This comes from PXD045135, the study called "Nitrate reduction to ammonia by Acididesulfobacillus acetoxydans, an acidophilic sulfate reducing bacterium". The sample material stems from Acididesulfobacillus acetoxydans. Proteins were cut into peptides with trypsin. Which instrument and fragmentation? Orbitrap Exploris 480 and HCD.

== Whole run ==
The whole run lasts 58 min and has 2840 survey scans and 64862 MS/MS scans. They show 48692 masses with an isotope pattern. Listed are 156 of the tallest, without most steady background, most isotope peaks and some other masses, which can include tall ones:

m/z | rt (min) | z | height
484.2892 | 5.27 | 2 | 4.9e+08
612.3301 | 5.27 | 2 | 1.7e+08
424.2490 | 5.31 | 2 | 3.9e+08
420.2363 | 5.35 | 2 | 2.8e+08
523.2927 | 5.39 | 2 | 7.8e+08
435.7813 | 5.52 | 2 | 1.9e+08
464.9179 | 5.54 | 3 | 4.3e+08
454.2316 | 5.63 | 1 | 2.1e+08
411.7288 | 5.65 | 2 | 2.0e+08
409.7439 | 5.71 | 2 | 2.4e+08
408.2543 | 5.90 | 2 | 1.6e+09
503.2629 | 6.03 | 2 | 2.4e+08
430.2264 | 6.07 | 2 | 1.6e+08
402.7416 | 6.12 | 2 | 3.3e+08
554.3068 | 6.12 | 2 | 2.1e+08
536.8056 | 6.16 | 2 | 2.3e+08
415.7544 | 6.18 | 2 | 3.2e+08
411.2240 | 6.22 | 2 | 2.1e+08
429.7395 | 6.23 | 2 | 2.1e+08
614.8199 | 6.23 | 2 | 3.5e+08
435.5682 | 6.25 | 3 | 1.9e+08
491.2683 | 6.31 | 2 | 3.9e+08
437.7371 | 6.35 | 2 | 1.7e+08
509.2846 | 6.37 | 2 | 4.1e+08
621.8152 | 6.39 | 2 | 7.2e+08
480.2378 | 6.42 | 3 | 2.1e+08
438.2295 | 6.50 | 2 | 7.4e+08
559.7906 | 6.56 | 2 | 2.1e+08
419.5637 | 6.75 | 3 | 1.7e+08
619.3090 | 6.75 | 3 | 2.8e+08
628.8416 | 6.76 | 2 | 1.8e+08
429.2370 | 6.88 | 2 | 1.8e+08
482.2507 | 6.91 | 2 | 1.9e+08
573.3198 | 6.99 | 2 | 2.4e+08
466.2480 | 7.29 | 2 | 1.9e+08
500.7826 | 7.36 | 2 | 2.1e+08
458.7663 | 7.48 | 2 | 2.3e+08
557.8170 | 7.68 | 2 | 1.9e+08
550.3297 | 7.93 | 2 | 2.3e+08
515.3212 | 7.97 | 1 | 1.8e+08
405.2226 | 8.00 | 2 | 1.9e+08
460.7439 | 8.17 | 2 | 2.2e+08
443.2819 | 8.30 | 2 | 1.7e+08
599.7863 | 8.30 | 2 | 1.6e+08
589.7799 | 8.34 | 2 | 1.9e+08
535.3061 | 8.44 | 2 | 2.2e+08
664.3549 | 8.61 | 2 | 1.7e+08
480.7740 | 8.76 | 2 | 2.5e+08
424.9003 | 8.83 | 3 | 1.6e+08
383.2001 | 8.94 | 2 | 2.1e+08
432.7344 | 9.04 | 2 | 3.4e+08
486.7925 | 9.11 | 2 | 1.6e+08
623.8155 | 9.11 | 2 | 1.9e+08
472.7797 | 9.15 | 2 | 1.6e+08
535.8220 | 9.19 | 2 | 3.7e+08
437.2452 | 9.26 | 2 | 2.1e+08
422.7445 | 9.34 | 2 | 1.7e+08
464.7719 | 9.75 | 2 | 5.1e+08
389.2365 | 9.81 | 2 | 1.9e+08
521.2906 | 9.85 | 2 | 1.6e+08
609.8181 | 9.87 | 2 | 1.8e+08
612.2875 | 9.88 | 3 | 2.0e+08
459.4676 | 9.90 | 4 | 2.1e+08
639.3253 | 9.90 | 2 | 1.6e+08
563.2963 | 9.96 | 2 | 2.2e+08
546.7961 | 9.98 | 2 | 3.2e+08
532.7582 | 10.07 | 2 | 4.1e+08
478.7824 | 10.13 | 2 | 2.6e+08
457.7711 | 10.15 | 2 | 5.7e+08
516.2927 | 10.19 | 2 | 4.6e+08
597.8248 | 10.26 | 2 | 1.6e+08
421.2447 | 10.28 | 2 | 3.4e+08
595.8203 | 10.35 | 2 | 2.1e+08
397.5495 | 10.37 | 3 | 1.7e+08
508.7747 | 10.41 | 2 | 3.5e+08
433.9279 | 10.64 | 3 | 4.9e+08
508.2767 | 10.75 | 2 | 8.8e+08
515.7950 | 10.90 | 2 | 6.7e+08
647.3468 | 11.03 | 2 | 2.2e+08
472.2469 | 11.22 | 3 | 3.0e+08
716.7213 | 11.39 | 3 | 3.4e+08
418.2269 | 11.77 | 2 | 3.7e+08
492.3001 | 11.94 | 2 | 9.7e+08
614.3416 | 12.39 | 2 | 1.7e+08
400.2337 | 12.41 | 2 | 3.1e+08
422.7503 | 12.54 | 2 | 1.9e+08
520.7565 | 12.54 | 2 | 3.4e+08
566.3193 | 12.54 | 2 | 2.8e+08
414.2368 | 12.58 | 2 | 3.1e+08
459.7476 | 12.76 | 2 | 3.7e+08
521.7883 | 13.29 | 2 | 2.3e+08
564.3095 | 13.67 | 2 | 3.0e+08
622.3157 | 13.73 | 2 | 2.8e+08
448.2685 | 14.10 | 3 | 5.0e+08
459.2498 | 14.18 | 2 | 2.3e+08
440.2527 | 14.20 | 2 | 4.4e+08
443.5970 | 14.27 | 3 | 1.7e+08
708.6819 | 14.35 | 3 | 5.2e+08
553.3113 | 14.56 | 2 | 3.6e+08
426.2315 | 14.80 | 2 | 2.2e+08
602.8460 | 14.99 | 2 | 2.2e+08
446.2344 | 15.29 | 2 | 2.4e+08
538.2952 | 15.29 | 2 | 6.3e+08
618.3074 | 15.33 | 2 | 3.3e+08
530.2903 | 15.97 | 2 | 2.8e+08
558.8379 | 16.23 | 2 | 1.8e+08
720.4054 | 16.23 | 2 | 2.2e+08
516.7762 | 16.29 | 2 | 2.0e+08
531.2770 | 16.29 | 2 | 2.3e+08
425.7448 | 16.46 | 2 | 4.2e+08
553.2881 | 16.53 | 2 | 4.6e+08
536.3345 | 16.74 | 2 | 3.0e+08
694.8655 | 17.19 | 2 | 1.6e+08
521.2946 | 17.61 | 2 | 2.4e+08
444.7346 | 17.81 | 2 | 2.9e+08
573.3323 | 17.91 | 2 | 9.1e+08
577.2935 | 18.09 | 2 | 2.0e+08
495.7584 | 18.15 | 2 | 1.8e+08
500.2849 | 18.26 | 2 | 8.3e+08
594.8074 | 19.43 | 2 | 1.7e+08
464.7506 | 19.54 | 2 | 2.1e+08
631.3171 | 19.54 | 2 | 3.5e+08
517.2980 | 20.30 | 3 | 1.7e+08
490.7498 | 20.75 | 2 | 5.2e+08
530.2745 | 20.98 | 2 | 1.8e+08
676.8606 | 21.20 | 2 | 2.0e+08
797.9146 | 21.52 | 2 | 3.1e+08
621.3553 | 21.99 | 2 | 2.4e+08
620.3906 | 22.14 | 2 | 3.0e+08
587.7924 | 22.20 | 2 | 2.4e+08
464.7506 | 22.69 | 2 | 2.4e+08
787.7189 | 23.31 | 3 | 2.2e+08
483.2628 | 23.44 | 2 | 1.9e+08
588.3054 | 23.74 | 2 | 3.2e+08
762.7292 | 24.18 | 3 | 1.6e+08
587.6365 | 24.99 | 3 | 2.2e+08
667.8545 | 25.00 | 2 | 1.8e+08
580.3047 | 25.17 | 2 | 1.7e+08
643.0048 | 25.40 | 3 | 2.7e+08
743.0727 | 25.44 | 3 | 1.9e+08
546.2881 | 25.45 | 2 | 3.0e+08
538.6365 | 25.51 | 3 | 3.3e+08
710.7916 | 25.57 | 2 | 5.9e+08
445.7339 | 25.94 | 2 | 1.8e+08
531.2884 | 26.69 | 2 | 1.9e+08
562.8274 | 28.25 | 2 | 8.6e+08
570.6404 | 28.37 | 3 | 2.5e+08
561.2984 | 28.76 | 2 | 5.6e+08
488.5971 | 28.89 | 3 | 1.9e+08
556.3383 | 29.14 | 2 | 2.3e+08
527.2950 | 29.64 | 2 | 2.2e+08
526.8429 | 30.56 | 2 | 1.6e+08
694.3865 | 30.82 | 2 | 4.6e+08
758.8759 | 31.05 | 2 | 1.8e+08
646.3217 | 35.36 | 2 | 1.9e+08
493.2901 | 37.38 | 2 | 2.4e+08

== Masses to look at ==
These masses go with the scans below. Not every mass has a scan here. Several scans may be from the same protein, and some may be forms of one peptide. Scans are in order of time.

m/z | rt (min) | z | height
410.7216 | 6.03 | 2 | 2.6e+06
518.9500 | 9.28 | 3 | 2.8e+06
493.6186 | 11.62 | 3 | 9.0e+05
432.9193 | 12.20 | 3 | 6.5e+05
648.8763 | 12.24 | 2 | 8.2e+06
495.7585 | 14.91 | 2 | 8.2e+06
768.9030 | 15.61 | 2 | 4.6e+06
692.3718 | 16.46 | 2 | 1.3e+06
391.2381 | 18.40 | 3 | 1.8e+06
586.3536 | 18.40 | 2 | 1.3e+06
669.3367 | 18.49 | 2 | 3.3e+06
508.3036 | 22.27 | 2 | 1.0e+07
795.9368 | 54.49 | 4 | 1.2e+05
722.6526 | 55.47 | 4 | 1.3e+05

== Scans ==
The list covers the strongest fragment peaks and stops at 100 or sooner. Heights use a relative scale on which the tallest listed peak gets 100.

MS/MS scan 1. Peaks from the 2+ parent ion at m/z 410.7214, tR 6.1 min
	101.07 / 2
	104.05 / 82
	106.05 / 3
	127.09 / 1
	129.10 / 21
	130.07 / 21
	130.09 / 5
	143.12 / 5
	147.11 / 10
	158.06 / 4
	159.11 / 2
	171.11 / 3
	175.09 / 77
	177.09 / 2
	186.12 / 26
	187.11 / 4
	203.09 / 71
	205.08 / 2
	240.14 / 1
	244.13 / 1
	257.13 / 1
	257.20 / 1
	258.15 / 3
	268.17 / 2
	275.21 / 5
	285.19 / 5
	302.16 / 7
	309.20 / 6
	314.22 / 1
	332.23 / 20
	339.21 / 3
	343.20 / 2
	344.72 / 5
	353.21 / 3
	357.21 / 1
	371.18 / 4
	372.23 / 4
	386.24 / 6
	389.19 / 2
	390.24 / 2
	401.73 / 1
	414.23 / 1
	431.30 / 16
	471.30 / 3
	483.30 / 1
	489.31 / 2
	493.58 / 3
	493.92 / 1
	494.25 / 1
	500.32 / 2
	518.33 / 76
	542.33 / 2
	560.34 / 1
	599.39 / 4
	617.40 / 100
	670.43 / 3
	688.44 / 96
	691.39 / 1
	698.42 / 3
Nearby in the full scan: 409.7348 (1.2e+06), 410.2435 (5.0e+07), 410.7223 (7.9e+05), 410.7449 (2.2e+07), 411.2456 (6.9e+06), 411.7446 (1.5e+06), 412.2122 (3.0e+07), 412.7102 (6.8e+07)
Match: no reliable match
Part of the spectrum fits: MAVSVGKK [z=2] - y_1 147.11, b_2 203.09, y_2 275.21, b_3 302.16, y_3 332.23, b_4 389.19, y_4 431.30, y_5 518.33, y_6 617.40, y_7 688.44

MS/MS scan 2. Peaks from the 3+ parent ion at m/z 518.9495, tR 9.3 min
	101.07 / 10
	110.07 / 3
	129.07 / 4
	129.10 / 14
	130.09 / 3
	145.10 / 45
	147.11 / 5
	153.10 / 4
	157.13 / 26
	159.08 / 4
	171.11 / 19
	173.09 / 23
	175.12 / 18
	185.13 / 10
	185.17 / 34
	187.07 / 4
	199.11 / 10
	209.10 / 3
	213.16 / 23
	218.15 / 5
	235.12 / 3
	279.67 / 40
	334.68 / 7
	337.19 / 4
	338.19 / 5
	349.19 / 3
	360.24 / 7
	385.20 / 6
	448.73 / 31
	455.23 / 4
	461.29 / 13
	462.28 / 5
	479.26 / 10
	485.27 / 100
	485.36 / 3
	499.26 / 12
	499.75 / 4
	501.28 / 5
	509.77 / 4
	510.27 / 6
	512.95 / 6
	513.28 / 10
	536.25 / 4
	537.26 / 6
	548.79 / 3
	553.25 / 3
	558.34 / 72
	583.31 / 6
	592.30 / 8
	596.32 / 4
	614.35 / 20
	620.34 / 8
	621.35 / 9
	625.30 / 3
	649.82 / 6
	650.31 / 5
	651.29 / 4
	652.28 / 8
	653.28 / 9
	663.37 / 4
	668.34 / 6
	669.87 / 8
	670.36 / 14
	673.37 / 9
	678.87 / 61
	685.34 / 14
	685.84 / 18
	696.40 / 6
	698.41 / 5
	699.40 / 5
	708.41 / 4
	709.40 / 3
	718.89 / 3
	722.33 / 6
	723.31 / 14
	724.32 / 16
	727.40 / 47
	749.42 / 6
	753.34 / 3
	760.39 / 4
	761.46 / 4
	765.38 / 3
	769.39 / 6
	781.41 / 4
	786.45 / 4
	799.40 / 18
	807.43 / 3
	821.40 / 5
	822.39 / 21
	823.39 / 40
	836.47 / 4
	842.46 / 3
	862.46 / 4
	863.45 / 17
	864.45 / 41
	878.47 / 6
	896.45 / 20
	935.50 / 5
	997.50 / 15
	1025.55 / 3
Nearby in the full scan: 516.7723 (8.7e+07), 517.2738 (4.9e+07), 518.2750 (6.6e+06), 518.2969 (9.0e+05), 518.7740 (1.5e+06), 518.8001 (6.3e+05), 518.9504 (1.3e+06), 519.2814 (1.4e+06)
Match: TPEGRVEIDPTGKR (0.99)
From: YlxR domain-containing protein (DEACI_1775, A0A8S0X6I2)
What each peak is:
mz,ion
171.11,a_2
175.12,y_1
199.11,b_2
279.67,y_5++
337.19,y_6++
360.24,y_3
385.20,b_7++
461.29,y_4
485.27,y_13+++
499.26,b_9++
512.95,parent-H2O+++
513.28,parent-NH3+++
558.34,y_5
614.35,y_11++
668.34,internal PEGRVE
669.87,y_12-H2O++
670.36,y_12-NH3++
673.37,y_6
678.87,y_12++
718.89,y_13-NH3++
727.40,y_13++
769.39,b_7
786.45,y_7
864.45,b_8-H2O
997.50,b_9

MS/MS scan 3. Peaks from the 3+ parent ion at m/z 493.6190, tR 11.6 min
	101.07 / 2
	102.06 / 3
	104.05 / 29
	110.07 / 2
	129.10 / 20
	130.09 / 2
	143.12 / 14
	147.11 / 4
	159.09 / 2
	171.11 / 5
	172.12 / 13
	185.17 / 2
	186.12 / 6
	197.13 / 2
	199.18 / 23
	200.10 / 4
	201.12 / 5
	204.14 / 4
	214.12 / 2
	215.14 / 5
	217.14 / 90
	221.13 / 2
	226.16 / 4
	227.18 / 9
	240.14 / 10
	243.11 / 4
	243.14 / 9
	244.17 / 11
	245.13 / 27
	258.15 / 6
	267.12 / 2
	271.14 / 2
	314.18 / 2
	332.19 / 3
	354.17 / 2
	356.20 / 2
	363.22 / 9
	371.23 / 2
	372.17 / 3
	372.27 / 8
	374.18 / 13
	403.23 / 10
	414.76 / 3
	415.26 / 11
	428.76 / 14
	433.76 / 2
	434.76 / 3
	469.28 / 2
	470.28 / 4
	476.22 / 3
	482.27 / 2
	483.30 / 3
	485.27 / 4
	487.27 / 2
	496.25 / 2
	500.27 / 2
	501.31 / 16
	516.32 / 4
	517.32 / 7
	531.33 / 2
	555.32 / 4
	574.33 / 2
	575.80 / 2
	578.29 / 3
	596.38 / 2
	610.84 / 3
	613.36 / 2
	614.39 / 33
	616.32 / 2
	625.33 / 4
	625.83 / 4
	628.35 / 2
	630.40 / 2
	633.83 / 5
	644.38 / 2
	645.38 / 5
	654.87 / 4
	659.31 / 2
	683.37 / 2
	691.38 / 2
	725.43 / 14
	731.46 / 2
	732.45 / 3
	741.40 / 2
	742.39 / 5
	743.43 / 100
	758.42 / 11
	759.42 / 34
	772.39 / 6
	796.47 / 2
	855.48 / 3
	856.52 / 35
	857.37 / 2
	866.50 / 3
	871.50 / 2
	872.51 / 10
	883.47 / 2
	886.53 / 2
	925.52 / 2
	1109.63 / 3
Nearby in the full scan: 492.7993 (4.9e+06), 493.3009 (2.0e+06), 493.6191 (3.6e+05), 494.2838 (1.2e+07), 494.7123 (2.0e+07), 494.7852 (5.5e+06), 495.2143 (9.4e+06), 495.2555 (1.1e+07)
Match: AVAQALEAEHLKAK (0.90)
From: Beta-lactamase-like (DEACI_1958, A0A8S0X677)
What each peak is:
mz,ion
101.07,Imm-Q
102.06,Imm-E
110.07,Imm-H
129.10,y_1-H2O
130.09,y_1-NH3
143.12,a_2
147.11,y_1
171.11,b_2
201.12,y_2-NH3
363.22,y_6++
555.32,y_10++
596.38,y_5
610.84,y_11-NH3++
654.87,y_12++
683.37,b_7
725.43,y_6
796.47,y_7
925.52,y_8
1109.63,y_10
Likely also present: ILNQIAQGK [z=2] - y_2 204.14, b_2 227.18, y_3 332.19, y_4 403.23, b_4 469.28, y_6 644.38, y_7 758.42, y_8 871.50

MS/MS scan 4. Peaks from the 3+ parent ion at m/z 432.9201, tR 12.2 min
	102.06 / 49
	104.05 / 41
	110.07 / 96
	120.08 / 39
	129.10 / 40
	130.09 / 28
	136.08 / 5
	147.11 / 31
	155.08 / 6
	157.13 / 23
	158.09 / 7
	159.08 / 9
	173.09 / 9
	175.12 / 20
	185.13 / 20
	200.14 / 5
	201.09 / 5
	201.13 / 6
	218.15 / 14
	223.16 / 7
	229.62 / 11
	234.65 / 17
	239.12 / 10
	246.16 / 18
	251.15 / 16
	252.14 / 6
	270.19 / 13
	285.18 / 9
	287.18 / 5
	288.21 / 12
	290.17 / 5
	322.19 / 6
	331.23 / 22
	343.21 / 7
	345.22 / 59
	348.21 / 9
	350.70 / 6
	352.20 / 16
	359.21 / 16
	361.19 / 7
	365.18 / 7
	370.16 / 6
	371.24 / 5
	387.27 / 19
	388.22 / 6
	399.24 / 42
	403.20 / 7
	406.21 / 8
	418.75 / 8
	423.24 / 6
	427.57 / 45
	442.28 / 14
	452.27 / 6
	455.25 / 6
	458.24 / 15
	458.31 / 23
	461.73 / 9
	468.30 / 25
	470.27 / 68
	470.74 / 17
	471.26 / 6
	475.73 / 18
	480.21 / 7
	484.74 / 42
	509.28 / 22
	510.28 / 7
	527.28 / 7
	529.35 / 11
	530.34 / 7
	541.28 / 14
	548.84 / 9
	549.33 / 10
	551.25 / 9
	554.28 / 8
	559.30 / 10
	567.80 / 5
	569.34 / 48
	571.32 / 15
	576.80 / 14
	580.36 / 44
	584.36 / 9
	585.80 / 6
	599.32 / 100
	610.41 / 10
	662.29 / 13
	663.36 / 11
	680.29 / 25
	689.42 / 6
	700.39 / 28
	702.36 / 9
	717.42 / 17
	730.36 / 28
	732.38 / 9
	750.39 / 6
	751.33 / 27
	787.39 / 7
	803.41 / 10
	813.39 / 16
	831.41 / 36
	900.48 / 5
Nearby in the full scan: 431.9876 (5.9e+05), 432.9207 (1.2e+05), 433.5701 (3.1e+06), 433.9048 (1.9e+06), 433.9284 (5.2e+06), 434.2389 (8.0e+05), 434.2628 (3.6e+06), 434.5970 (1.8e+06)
Match: EALRGPGSAAVIR (0.99)
From: Cobalt-precorrin-3B C(17)-methyltransferase (DEACI_2577, A0A8S0XC25)
What each peak is:
mz,ion
102.06,a_1
158.09,y_1-NH3
173.09,a_2
175.12,y_1
201.09,b_2
288.21,y_2
387.27,y_3
442.28,a_4
452.27,b_4-H2O
458.31,y_4
470.27,b_4
509.28,b_5-H2O
529.35,y_5
548.84,y_11++
584.36,y_12++
663.36,b_7-H2O
750.39,b_8-H2O
Likely also present: RLEAEMTHLAK [z=3] - y_1 147.11, y_2 218.15, b_2 270.19, y_3 331.23, b_3 399.24, y_4 468.30, y_5 569.34, b_5 599.32, y_6 700.39, b_6 730.36, b_7 831.41

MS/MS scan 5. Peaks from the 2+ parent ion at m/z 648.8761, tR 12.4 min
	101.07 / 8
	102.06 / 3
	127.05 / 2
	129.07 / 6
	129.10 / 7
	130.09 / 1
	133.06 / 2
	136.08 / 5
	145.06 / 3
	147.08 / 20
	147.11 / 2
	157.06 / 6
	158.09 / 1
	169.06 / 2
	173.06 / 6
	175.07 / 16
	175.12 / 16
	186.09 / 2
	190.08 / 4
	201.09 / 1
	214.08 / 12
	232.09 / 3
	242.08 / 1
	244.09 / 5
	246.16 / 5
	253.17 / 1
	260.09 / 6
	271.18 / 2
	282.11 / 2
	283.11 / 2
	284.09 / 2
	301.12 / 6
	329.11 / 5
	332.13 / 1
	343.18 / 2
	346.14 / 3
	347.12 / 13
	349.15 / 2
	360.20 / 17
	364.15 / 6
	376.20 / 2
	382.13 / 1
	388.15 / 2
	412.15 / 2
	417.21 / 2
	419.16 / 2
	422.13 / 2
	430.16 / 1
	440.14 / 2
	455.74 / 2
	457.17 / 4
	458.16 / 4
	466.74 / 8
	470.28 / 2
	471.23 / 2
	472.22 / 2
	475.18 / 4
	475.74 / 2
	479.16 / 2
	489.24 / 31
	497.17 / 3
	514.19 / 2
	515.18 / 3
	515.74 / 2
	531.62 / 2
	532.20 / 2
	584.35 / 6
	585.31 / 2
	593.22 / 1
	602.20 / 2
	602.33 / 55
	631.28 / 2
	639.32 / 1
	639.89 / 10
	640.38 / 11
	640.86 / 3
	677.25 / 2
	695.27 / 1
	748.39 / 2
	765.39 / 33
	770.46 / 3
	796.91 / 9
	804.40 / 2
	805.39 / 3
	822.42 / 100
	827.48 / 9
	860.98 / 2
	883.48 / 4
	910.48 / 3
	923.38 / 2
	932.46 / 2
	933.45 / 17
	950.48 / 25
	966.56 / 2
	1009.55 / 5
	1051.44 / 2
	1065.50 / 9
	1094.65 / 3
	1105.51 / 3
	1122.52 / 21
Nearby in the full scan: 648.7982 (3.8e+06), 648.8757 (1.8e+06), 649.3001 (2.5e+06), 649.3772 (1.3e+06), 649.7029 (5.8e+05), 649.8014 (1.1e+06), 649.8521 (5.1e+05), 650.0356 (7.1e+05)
Same neutral mass as scan 4, in a different charge state and at about the same time. The peaks in common include scan 4's b_2, b_4, y_1 and y_12++.
Match: EALRGPGSAAVIR (0.99)
From: Cobalt-precorrin-3B C(17)-methyltransferase (DEACI_2577, A0A8S0XC25)
What each peak is:
mz,ion
102.06,a_1
158.09,y_1-NH3
175.12,y_1
201.09,b_2
271.18,y_2-NH3
376.20,b_8-NH3++
455.74,b_10++
470.28,b_4
584.35,y_12++
770.46,y_8
822.42,b_9-NH3
827.48,y_9
910.48,b_10
966.56,y_10-NH3
1009.55,b_11
Likely also present: SSGDQGYLENAR [z=2] - b_2 175.07, b_3 232.09, y_2 246.16, b_4 347.12, y_3 360.20, b_5 475.18, y_4 489.24, b_6 532.20, y_5 602.33, y_6 765.39, y_8 950.48, b_10 1051.44, y_9 1065.50, y_10 1122.52

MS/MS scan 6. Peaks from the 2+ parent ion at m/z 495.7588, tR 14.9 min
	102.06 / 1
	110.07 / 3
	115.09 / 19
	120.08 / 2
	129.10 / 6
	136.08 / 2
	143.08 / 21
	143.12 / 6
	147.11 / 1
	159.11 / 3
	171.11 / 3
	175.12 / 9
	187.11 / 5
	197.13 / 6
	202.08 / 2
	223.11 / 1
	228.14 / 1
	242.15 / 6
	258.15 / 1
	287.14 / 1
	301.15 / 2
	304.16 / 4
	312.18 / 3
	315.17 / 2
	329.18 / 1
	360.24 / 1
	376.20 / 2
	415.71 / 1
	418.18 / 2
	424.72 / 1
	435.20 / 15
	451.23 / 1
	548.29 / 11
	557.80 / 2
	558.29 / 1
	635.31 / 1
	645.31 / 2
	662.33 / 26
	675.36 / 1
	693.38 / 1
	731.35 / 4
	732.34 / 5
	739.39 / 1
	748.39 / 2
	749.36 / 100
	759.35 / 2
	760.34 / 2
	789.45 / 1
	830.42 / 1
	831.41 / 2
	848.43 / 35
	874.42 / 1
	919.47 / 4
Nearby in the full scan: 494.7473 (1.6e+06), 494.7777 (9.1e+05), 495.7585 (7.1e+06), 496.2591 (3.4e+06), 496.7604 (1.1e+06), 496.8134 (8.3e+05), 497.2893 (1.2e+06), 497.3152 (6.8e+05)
Match: AAVSNLMER (0.99)
From: Glycerol-3-phosphate dehydrogenase [NAD(P)+] (gpsA, A0A8S0XC51)
What each peak is:
mz,ion
102.06,Imm-E
115.09,a_2
143.08,b_2
143.12,internal AV-CO
159.11,internal VS-CO
171.11,internal AV
175.12,y_1
187.11,internal VS
202.08,internal SN
228.14,internal NL
242.15,b_3
258.15,internal AVS
287.14,y_2-NH3
301.15,internal VSN
304.16,y_2
315.17,internal SNL
329.18,b_4
415.71,y_7-H2O++
418.18,y_3-NH3
424.72,y_7++
435.20,y_3
451.23,y_8-H2O++
548.29,y_4
645.31,y_5-NH3
662.33,y_5
731.35,y_6-H2O
732.34,y_6-NH3
749.36,y_6
830.42,y_7-H2O
831.41,y_7-NH3
848.43,y_7
919.47,y_8

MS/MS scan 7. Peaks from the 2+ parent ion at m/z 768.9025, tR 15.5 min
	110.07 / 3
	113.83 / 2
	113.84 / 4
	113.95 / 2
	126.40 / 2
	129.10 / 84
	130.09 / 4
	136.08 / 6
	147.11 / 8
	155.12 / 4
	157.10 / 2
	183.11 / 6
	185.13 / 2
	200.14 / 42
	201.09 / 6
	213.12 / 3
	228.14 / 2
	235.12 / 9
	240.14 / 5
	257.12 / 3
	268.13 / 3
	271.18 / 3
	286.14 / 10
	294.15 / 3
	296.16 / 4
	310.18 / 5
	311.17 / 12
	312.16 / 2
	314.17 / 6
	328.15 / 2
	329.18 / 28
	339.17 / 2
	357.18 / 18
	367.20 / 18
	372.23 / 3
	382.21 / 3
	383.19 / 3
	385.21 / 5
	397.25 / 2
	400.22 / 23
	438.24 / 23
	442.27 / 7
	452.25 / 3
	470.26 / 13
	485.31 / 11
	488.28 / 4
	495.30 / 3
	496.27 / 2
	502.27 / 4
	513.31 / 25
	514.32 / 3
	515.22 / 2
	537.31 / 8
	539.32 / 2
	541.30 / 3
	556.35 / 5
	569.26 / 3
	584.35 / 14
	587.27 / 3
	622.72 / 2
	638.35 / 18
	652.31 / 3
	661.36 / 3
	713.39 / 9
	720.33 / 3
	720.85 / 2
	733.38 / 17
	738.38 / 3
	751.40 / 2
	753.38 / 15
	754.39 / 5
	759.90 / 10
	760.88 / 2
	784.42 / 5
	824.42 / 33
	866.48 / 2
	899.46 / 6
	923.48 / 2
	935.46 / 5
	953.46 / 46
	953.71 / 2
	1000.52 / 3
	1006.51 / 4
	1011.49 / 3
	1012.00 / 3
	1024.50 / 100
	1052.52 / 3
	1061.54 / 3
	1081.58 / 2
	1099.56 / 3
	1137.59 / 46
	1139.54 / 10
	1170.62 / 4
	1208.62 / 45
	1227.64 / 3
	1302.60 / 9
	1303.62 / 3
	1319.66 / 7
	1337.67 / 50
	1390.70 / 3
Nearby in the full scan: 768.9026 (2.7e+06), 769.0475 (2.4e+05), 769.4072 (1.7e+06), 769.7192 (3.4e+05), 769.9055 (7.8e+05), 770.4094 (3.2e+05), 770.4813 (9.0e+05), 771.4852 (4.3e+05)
Match: AKEALAEADTVAGYK (0.99)
From: Cobalt-precorrin-3B C(17)-methyltransferase (DEACI_2577, A0A8S0XC25)
What each peak is:
mz,ion
129.10,y_1-H2O
130.09,y_1-NH3
136.08,Imm-Y
147.11,y_1
183.11,b_2-NH3
185.13,internal AL
200.14,b_2
201.09,internal EA
228.14,internal VAG
296.16,internal EAL-H2O
310.18,y_2
311.17,b_3-H2O
312.16,b_3-NH3
314.17,internal EAL
329.18,b_3
367.20,y_3
372.23,a_4
382.21,b_4-H2O
383.19,b_4-NH3
400.22,b_4
438.24,y_4
442.27,internal KEAL
485.31,a_5
495.30,b_5-H2O
513.31,b_5
537.31,y_5
556.35,a_6
584.35,b_6
638.35,y_6
713.39,b_7
733.38,y_14++
753.38,y_7
759.90,parent-H2O++
784.42,b_8
824.42,y_8
899.46,b_9
935.46,y_9-H2O
953.46,y_9
1024.50,y_10
1137.59,y_11
1170.62,b_12
1208.62,y_12
1319.66,y_13-H2O
1337.67,y_13
1390.70,b_14
Likely also present: SPVTLRDPHYSEFDTQKER [z=3] - b_4 385.21, b_8 866.48, y_9 1139.54, y_10 1302.60

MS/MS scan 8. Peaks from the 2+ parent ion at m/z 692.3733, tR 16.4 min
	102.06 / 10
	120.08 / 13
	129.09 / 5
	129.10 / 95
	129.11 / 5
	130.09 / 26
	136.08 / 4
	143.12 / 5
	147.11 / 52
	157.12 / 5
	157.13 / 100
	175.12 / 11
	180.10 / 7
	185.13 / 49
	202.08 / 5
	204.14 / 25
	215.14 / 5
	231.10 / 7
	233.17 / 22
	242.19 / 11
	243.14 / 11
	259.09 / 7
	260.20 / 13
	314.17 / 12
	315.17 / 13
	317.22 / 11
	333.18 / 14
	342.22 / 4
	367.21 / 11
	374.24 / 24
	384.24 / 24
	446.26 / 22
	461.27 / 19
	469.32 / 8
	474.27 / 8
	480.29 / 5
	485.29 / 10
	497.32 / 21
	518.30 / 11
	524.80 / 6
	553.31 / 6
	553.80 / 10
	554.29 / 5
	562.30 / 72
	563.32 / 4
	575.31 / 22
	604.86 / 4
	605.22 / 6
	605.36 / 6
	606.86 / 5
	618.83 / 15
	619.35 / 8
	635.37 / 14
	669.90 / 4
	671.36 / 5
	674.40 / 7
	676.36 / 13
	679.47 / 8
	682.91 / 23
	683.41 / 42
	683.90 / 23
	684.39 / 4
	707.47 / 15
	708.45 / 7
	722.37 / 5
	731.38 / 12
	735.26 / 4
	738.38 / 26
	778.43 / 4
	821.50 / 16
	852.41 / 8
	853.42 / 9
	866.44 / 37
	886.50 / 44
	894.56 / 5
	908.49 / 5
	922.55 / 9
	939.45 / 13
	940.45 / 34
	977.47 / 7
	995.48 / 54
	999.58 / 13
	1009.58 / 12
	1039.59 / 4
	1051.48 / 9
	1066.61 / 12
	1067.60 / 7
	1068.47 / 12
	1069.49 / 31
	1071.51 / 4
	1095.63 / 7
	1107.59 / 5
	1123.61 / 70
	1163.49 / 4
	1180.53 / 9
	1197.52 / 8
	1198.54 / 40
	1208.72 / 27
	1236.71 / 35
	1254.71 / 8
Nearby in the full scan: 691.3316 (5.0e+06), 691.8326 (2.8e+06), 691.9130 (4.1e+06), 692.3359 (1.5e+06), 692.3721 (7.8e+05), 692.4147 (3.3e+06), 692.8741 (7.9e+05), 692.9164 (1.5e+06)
Match: FLKEQYTGLER (0.99)
From: Beta-lactamase-like (DEACI_1958, A0A8S0X677)
What each peak is:
mz,ion
102.06,Imm-E
120.08,Imm-F
129.11,Imm-R
136.08,Imm-Y
175.12,y_1
233.17,a_2
315.17,b_5-NH3++
474.27,y_4
518.30,b_4
562.30,y_9++
575.31,y_5
618.83,y_10++
738.38,y_6
866.44,y_7
977.47,y_8-H2O
995.48,y_8
Likely also present: IGGRIPINTSGGLK [z=2] - y_1 147.11, y_2 260.20, y_3 317.22, y_4 374.24, b_4 384.24, y_5 461.27, b_5 497.32, b_8 821.50, y_9 886.50, b_9 922.55, b_10 1009.58, b_11 1066.61, b_13 1236.71

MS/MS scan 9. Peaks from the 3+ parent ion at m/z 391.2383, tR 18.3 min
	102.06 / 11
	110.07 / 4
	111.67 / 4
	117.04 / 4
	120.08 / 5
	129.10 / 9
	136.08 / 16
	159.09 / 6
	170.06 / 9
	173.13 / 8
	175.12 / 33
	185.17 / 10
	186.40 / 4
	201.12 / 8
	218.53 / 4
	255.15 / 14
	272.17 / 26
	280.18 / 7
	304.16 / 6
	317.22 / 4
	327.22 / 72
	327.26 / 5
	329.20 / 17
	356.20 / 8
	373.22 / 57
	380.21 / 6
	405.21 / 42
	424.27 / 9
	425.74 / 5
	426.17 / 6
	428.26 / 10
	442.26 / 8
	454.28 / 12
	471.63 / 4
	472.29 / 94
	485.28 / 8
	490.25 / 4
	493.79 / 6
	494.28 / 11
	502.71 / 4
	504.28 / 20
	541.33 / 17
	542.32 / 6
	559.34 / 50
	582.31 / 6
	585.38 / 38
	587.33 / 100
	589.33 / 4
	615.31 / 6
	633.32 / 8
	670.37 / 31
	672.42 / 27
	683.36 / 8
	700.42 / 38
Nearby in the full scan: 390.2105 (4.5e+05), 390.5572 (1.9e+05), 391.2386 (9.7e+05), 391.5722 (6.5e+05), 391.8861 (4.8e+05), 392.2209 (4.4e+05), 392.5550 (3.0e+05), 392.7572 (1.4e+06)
Match: RLGPYLVTPR (0.99)
From: Cobalt-precorrin-3B C(17)-methyltransferase (DEACI_2577, A0A8S0XC25)
What each peak is:
mz,ion
136.08,Imm-Y
173.13,internal VT-CO
175.12,y_1
201.12,internal VT
255.15,y_2-NH3
272.17,y_2
327.22,b_3
356.20,y_3-NH3
373.22,y_3
424.27,b_4
442.26,b_8-NH3++
454.28,y_4-H2O
472.29,y_4
559.34,a_5
585.38,y_5
587.33,b_5
672.42,a_6
700.42,b_6
Likely also present: WRVVEVTER [z=3] - y_2 304.16, y_3 405.21, y_4 504.28, b_4 541.33, y_5 633.32, b_5 670.37

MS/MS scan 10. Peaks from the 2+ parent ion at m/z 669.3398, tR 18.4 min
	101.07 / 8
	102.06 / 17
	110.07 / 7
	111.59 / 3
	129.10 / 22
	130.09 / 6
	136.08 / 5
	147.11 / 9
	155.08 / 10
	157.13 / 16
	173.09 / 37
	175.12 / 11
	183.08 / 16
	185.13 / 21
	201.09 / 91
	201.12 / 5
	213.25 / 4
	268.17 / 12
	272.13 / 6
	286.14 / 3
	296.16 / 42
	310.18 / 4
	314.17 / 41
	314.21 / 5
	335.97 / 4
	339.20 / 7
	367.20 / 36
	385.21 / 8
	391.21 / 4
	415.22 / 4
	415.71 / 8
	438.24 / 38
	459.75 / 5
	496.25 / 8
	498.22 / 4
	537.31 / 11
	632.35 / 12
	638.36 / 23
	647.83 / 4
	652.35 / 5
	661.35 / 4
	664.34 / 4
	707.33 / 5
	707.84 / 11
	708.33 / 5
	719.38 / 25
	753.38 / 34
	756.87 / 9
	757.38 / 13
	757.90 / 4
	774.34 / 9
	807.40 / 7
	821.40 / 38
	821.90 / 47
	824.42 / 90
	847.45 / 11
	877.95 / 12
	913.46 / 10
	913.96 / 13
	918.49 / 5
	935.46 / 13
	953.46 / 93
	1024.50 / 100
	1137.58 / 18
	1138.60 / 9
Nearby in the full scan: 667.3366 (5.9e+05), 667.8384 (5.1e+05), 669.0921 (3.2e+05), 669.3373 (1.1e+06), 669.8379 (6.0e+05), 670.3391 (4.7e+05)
Compared with scan 7, the neutral mass is about 199.13 Da lighter. Shared peaks include that scan's y_4, y_5, y_6, y_7, y_8, y_9, y_10 and y_11. Shifted by that mass: scan 7's b_5 to 314.17 (b_3 here), b_6 to 385.21 (b_4 here).
Match: EALAEADTVAGYK (0.99)
From: Cobalt-precorrin-3B C(17)-methyltransferase (DEACI_2577, A0A8S0XC25)
What each peak is:
mz,ion
102.06,a_1
129.10,y_1-H2O
130.09,y_1-NH3
136.08,Imm-Y
147.11,y_1
157.13,internal AL-CO
173.09,a_2
183.08,b_2-H2O
185.13,internal AL
201.09,b_2
201.12,internal TV
272.13,internal AEA
296.16,b_3-H2O
310.18,y_2
314.17,b_3
367.20,y_3
385.21,b_4
438.24,y_4
496.25,b_5-H2O
537.31,y_5
638.36,y_6
753.38,y_7
807.40,y_8-NH3
824.42,y_8
953.46,y_9
1024.50,y_10
1137.58,y_11
Likely also present: NGRTETDGRPELSVEIAQSGQSGRK [z=4] - y_6 632.35, y_7 719.38, b_7 774.34, y_8 847.45, y_9 918.49

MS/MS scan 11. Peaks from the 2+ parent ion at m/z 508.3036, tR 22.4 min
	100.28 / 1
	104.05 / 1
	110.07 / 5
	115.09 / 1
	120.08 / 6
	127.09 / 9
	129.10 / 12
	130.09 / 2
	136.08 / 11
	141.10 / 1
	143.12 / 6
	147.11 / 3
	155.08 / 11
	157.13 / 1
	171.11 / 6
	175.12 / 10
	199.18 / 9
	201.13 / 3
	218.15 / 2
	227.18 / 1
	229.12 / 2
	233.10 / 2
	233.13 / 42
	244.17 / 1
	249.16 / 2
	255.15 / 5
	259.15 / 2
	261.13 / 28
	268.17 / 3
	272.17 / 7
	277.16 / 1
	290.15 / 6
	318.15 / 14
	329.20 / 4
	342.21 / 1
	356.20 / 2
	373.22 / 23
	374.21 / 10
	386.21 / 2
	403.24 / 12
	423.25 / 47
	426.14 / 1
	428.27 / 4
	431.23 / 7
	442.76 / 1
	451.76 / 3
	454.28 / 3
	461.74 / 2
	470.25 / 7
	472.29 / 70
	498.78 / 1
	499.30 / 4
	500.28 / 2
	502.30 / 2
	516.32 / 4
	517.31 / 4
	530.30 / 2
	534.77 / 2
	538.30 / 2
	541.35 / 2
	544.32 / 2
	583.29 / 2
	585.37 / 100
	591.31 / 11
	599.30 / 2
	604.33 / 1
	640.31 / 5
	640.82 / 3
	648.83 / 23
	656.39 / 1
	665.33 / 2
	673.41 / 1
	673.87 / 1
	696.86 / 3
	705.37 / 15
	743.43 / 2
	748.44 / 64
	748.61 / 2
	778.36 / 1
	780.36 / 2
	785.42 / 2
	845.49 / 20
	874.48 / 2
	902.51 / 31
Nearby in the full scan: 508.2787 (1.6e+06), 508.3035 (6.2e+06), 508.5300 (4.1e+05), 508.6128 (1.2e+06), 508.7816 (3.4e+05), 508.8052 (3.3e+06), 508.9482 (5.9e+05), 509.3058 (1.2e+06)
Compared with scan 9, the neutral mass is about 156.10 Da lighter. Recurring here: scan 9's y_1, y_2, y_3, y_4 and y_5. Moved by the same mass: that scan's b_3 to 171.11 (b_2 here), b_4 to 268.17 (b_3 here), b_5 to 431.23 (b_4 here), b_6 to 544.32 (b_5 here).
Match: LGPYLVTPR (0.99)
From: Cobalt-precorrin-3B C(17)-methyltransferase (DEACI_2577, A0A8S0XC25)
What each peak is:
mz,ion
127.09,internal GP-CO
136.08,Imm-Y
143.12,a_2
155.08,internal GP
171.11,b_2
175.12,y_1
201.13,internal VT
233.13,internal PY-CO
249.16,internal YL-CO
255.15,y_2-NH3
261.13,internal PY
268.17,b_3
272.17,y_2
277.16,internal YL
318.15,internal GPY
356.20,y_3-NH3
373.22,y_3
374.21,internal PYL
403.24,a_4
423.25,y_7++
431.23,b_4
442.76,y_8-H2O++
451.76,y_8++
454.28,y_4-H2O
472.29,y_4
499.30,parent-H2O++
516.32,a_5
544.32,b_5
585.37,y_5
748.44,y_6
845.49,y_7
902.51,y_8

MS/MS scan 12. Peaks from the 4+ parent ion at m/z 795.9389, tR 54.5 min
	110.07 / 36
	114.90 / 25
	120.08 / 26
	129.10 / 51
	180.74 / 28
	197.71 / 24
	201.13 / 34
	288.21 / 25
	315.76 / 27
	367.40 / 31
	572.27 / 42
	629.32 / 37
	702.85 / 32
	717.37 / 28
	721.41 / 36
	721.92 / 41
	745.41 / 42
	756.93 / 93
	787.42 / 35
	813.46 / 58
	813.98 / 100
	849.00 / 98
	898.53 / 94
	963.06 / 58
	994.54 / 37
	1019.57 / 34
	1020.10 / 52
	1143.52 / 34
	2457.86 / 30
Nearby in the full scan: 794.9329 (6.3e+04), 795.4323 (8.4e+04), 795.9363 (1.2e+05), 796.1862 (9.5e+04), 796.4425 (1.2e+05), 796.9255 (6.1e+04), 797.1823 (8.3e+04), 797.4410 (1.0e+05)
Match: LTTREPDDSQLEVALAALERVLASGQELR (0.90)
From: PF07136 protein (DEACI_0374, A0A8S0XUU5)
What each peak is:
mz,ion
288.21,y_2
572.27,b_10++
721.41,y_13++
721.92,y_13++ isotope
756.93,y_14++
813.46,y_15++
849.00,y_16++
898.53,y_17++
963.06,y_18++
1019.57,y_19++
1143.52,b_10

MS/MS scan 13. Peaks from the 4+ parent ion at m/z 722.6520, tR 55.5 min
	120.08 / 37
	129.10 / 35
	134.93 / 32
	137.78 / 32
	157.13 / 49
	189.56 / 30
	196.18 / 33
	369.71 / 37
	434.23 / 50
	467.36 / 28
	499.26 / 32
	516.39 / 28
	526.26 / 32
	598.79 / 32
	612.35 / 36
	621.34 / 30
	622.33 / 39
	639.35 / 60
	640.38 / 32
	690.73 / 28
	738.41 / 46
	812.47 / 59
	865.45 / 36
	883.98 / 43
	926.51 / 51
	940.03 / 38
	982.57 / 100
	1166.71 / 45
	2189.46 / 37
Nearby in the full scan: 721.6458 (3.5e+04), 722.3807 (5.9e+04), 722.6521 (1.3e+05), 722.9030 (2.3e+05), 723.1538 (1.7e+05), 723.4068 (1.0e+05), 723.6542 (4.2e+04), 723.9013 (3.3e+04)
Match: QTPAQIVEAALQEDVQAIGISILSGAHK (0.90)
From: Methylmalonyl-CoA mutase C-terminal domain protein (DEACI_2478, A0A8S0W8F5)
What each peak is:
mz,ion
129.10,y_1-H2O
499.26,y_5
526.26,b_5
612.35,y_6
621.34,b_6-H2O
639.35,b_6
738.41,b_7
812.47,y_8
940.03,y_18++
982.57,y_10
1166.71,y_12

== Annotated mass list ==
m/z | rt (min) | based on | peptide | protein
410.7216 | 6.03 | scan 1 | unknown | -
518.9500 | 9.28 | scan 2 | TPEGRVEIDPTGKR | YlxR domain-containing protein (A0A8S0X6I2)
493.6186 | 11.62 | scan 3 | AVAQALEAEHLKAK | Beta-lactamase-like (A0A8S0X677)
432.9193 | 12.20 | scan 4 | EALRGPGSAAVIR | Cobalt-precorrin-3B C(17)-methyltransferase (A0A8S0XC25)
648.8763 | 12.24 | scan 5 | EALRGPGSAAVIR | Cobalt-precorrin-3B C(17)-methyltransferase (A0A8S0XC25)
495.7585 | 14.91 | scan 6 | AAVSNLMER | gpsA
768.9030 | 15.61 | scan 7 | AKEALAEADTVAGYK | Cobalt-precorrin-3B C(17)-methyltransferase (A0A8S0XC25)
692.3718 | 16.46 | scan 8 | FLKEQYTGLER | Beta-lactamase-like (A0A8S0X677)
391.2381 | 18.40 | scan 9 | RLGPYLVTPR | Cobalt-precorrin-3B C(17)-methyltransferase (A0A8S0XC25)
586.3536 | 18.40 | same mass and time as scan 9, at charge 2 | RLGPYLVTPR | Cobalt-precorrin-3B C(17)-methyltransferase (A0A8S0XC25)
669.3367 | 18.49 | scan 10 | EALAEADTVAGYK | Cobalt-precorrin-3B C(17)-methyltransferase (A0A8S0XC25)
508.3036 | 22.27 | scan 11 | LGPYLVTPR | Cobalt-precorrin-3B C(17)-methyltransferase (A0A8S0XC25)
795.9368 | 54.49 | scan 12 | LTTREPDDSQLEVALAALERVLASGQELR | PF07136 protein (A0A8S0XUU5)
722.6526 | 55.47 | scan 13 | QTPAQIVEAALQEDVQAIGISILSGAHK | Methylmalonyl-CoA mutase C-terminal domain protein (A0A8S0W8F5)

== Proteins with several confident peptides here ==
- Scans 3 and 8: 2 peptides of Beta-lactamase-like (DEACI_1958, A0A8S0X677). These scans cover residues 44-57 and 74-84 of its 298 residues.
- Scans 4, 5, 7, 9, 10 and 11: 5 peptides of Cobalt-precorrin-3B C(17)-methyltransferase (DEACI_2577, A0A8S0XC25). These scans cover residues 5-19, 179-191 and 216-225 of its 229 residues.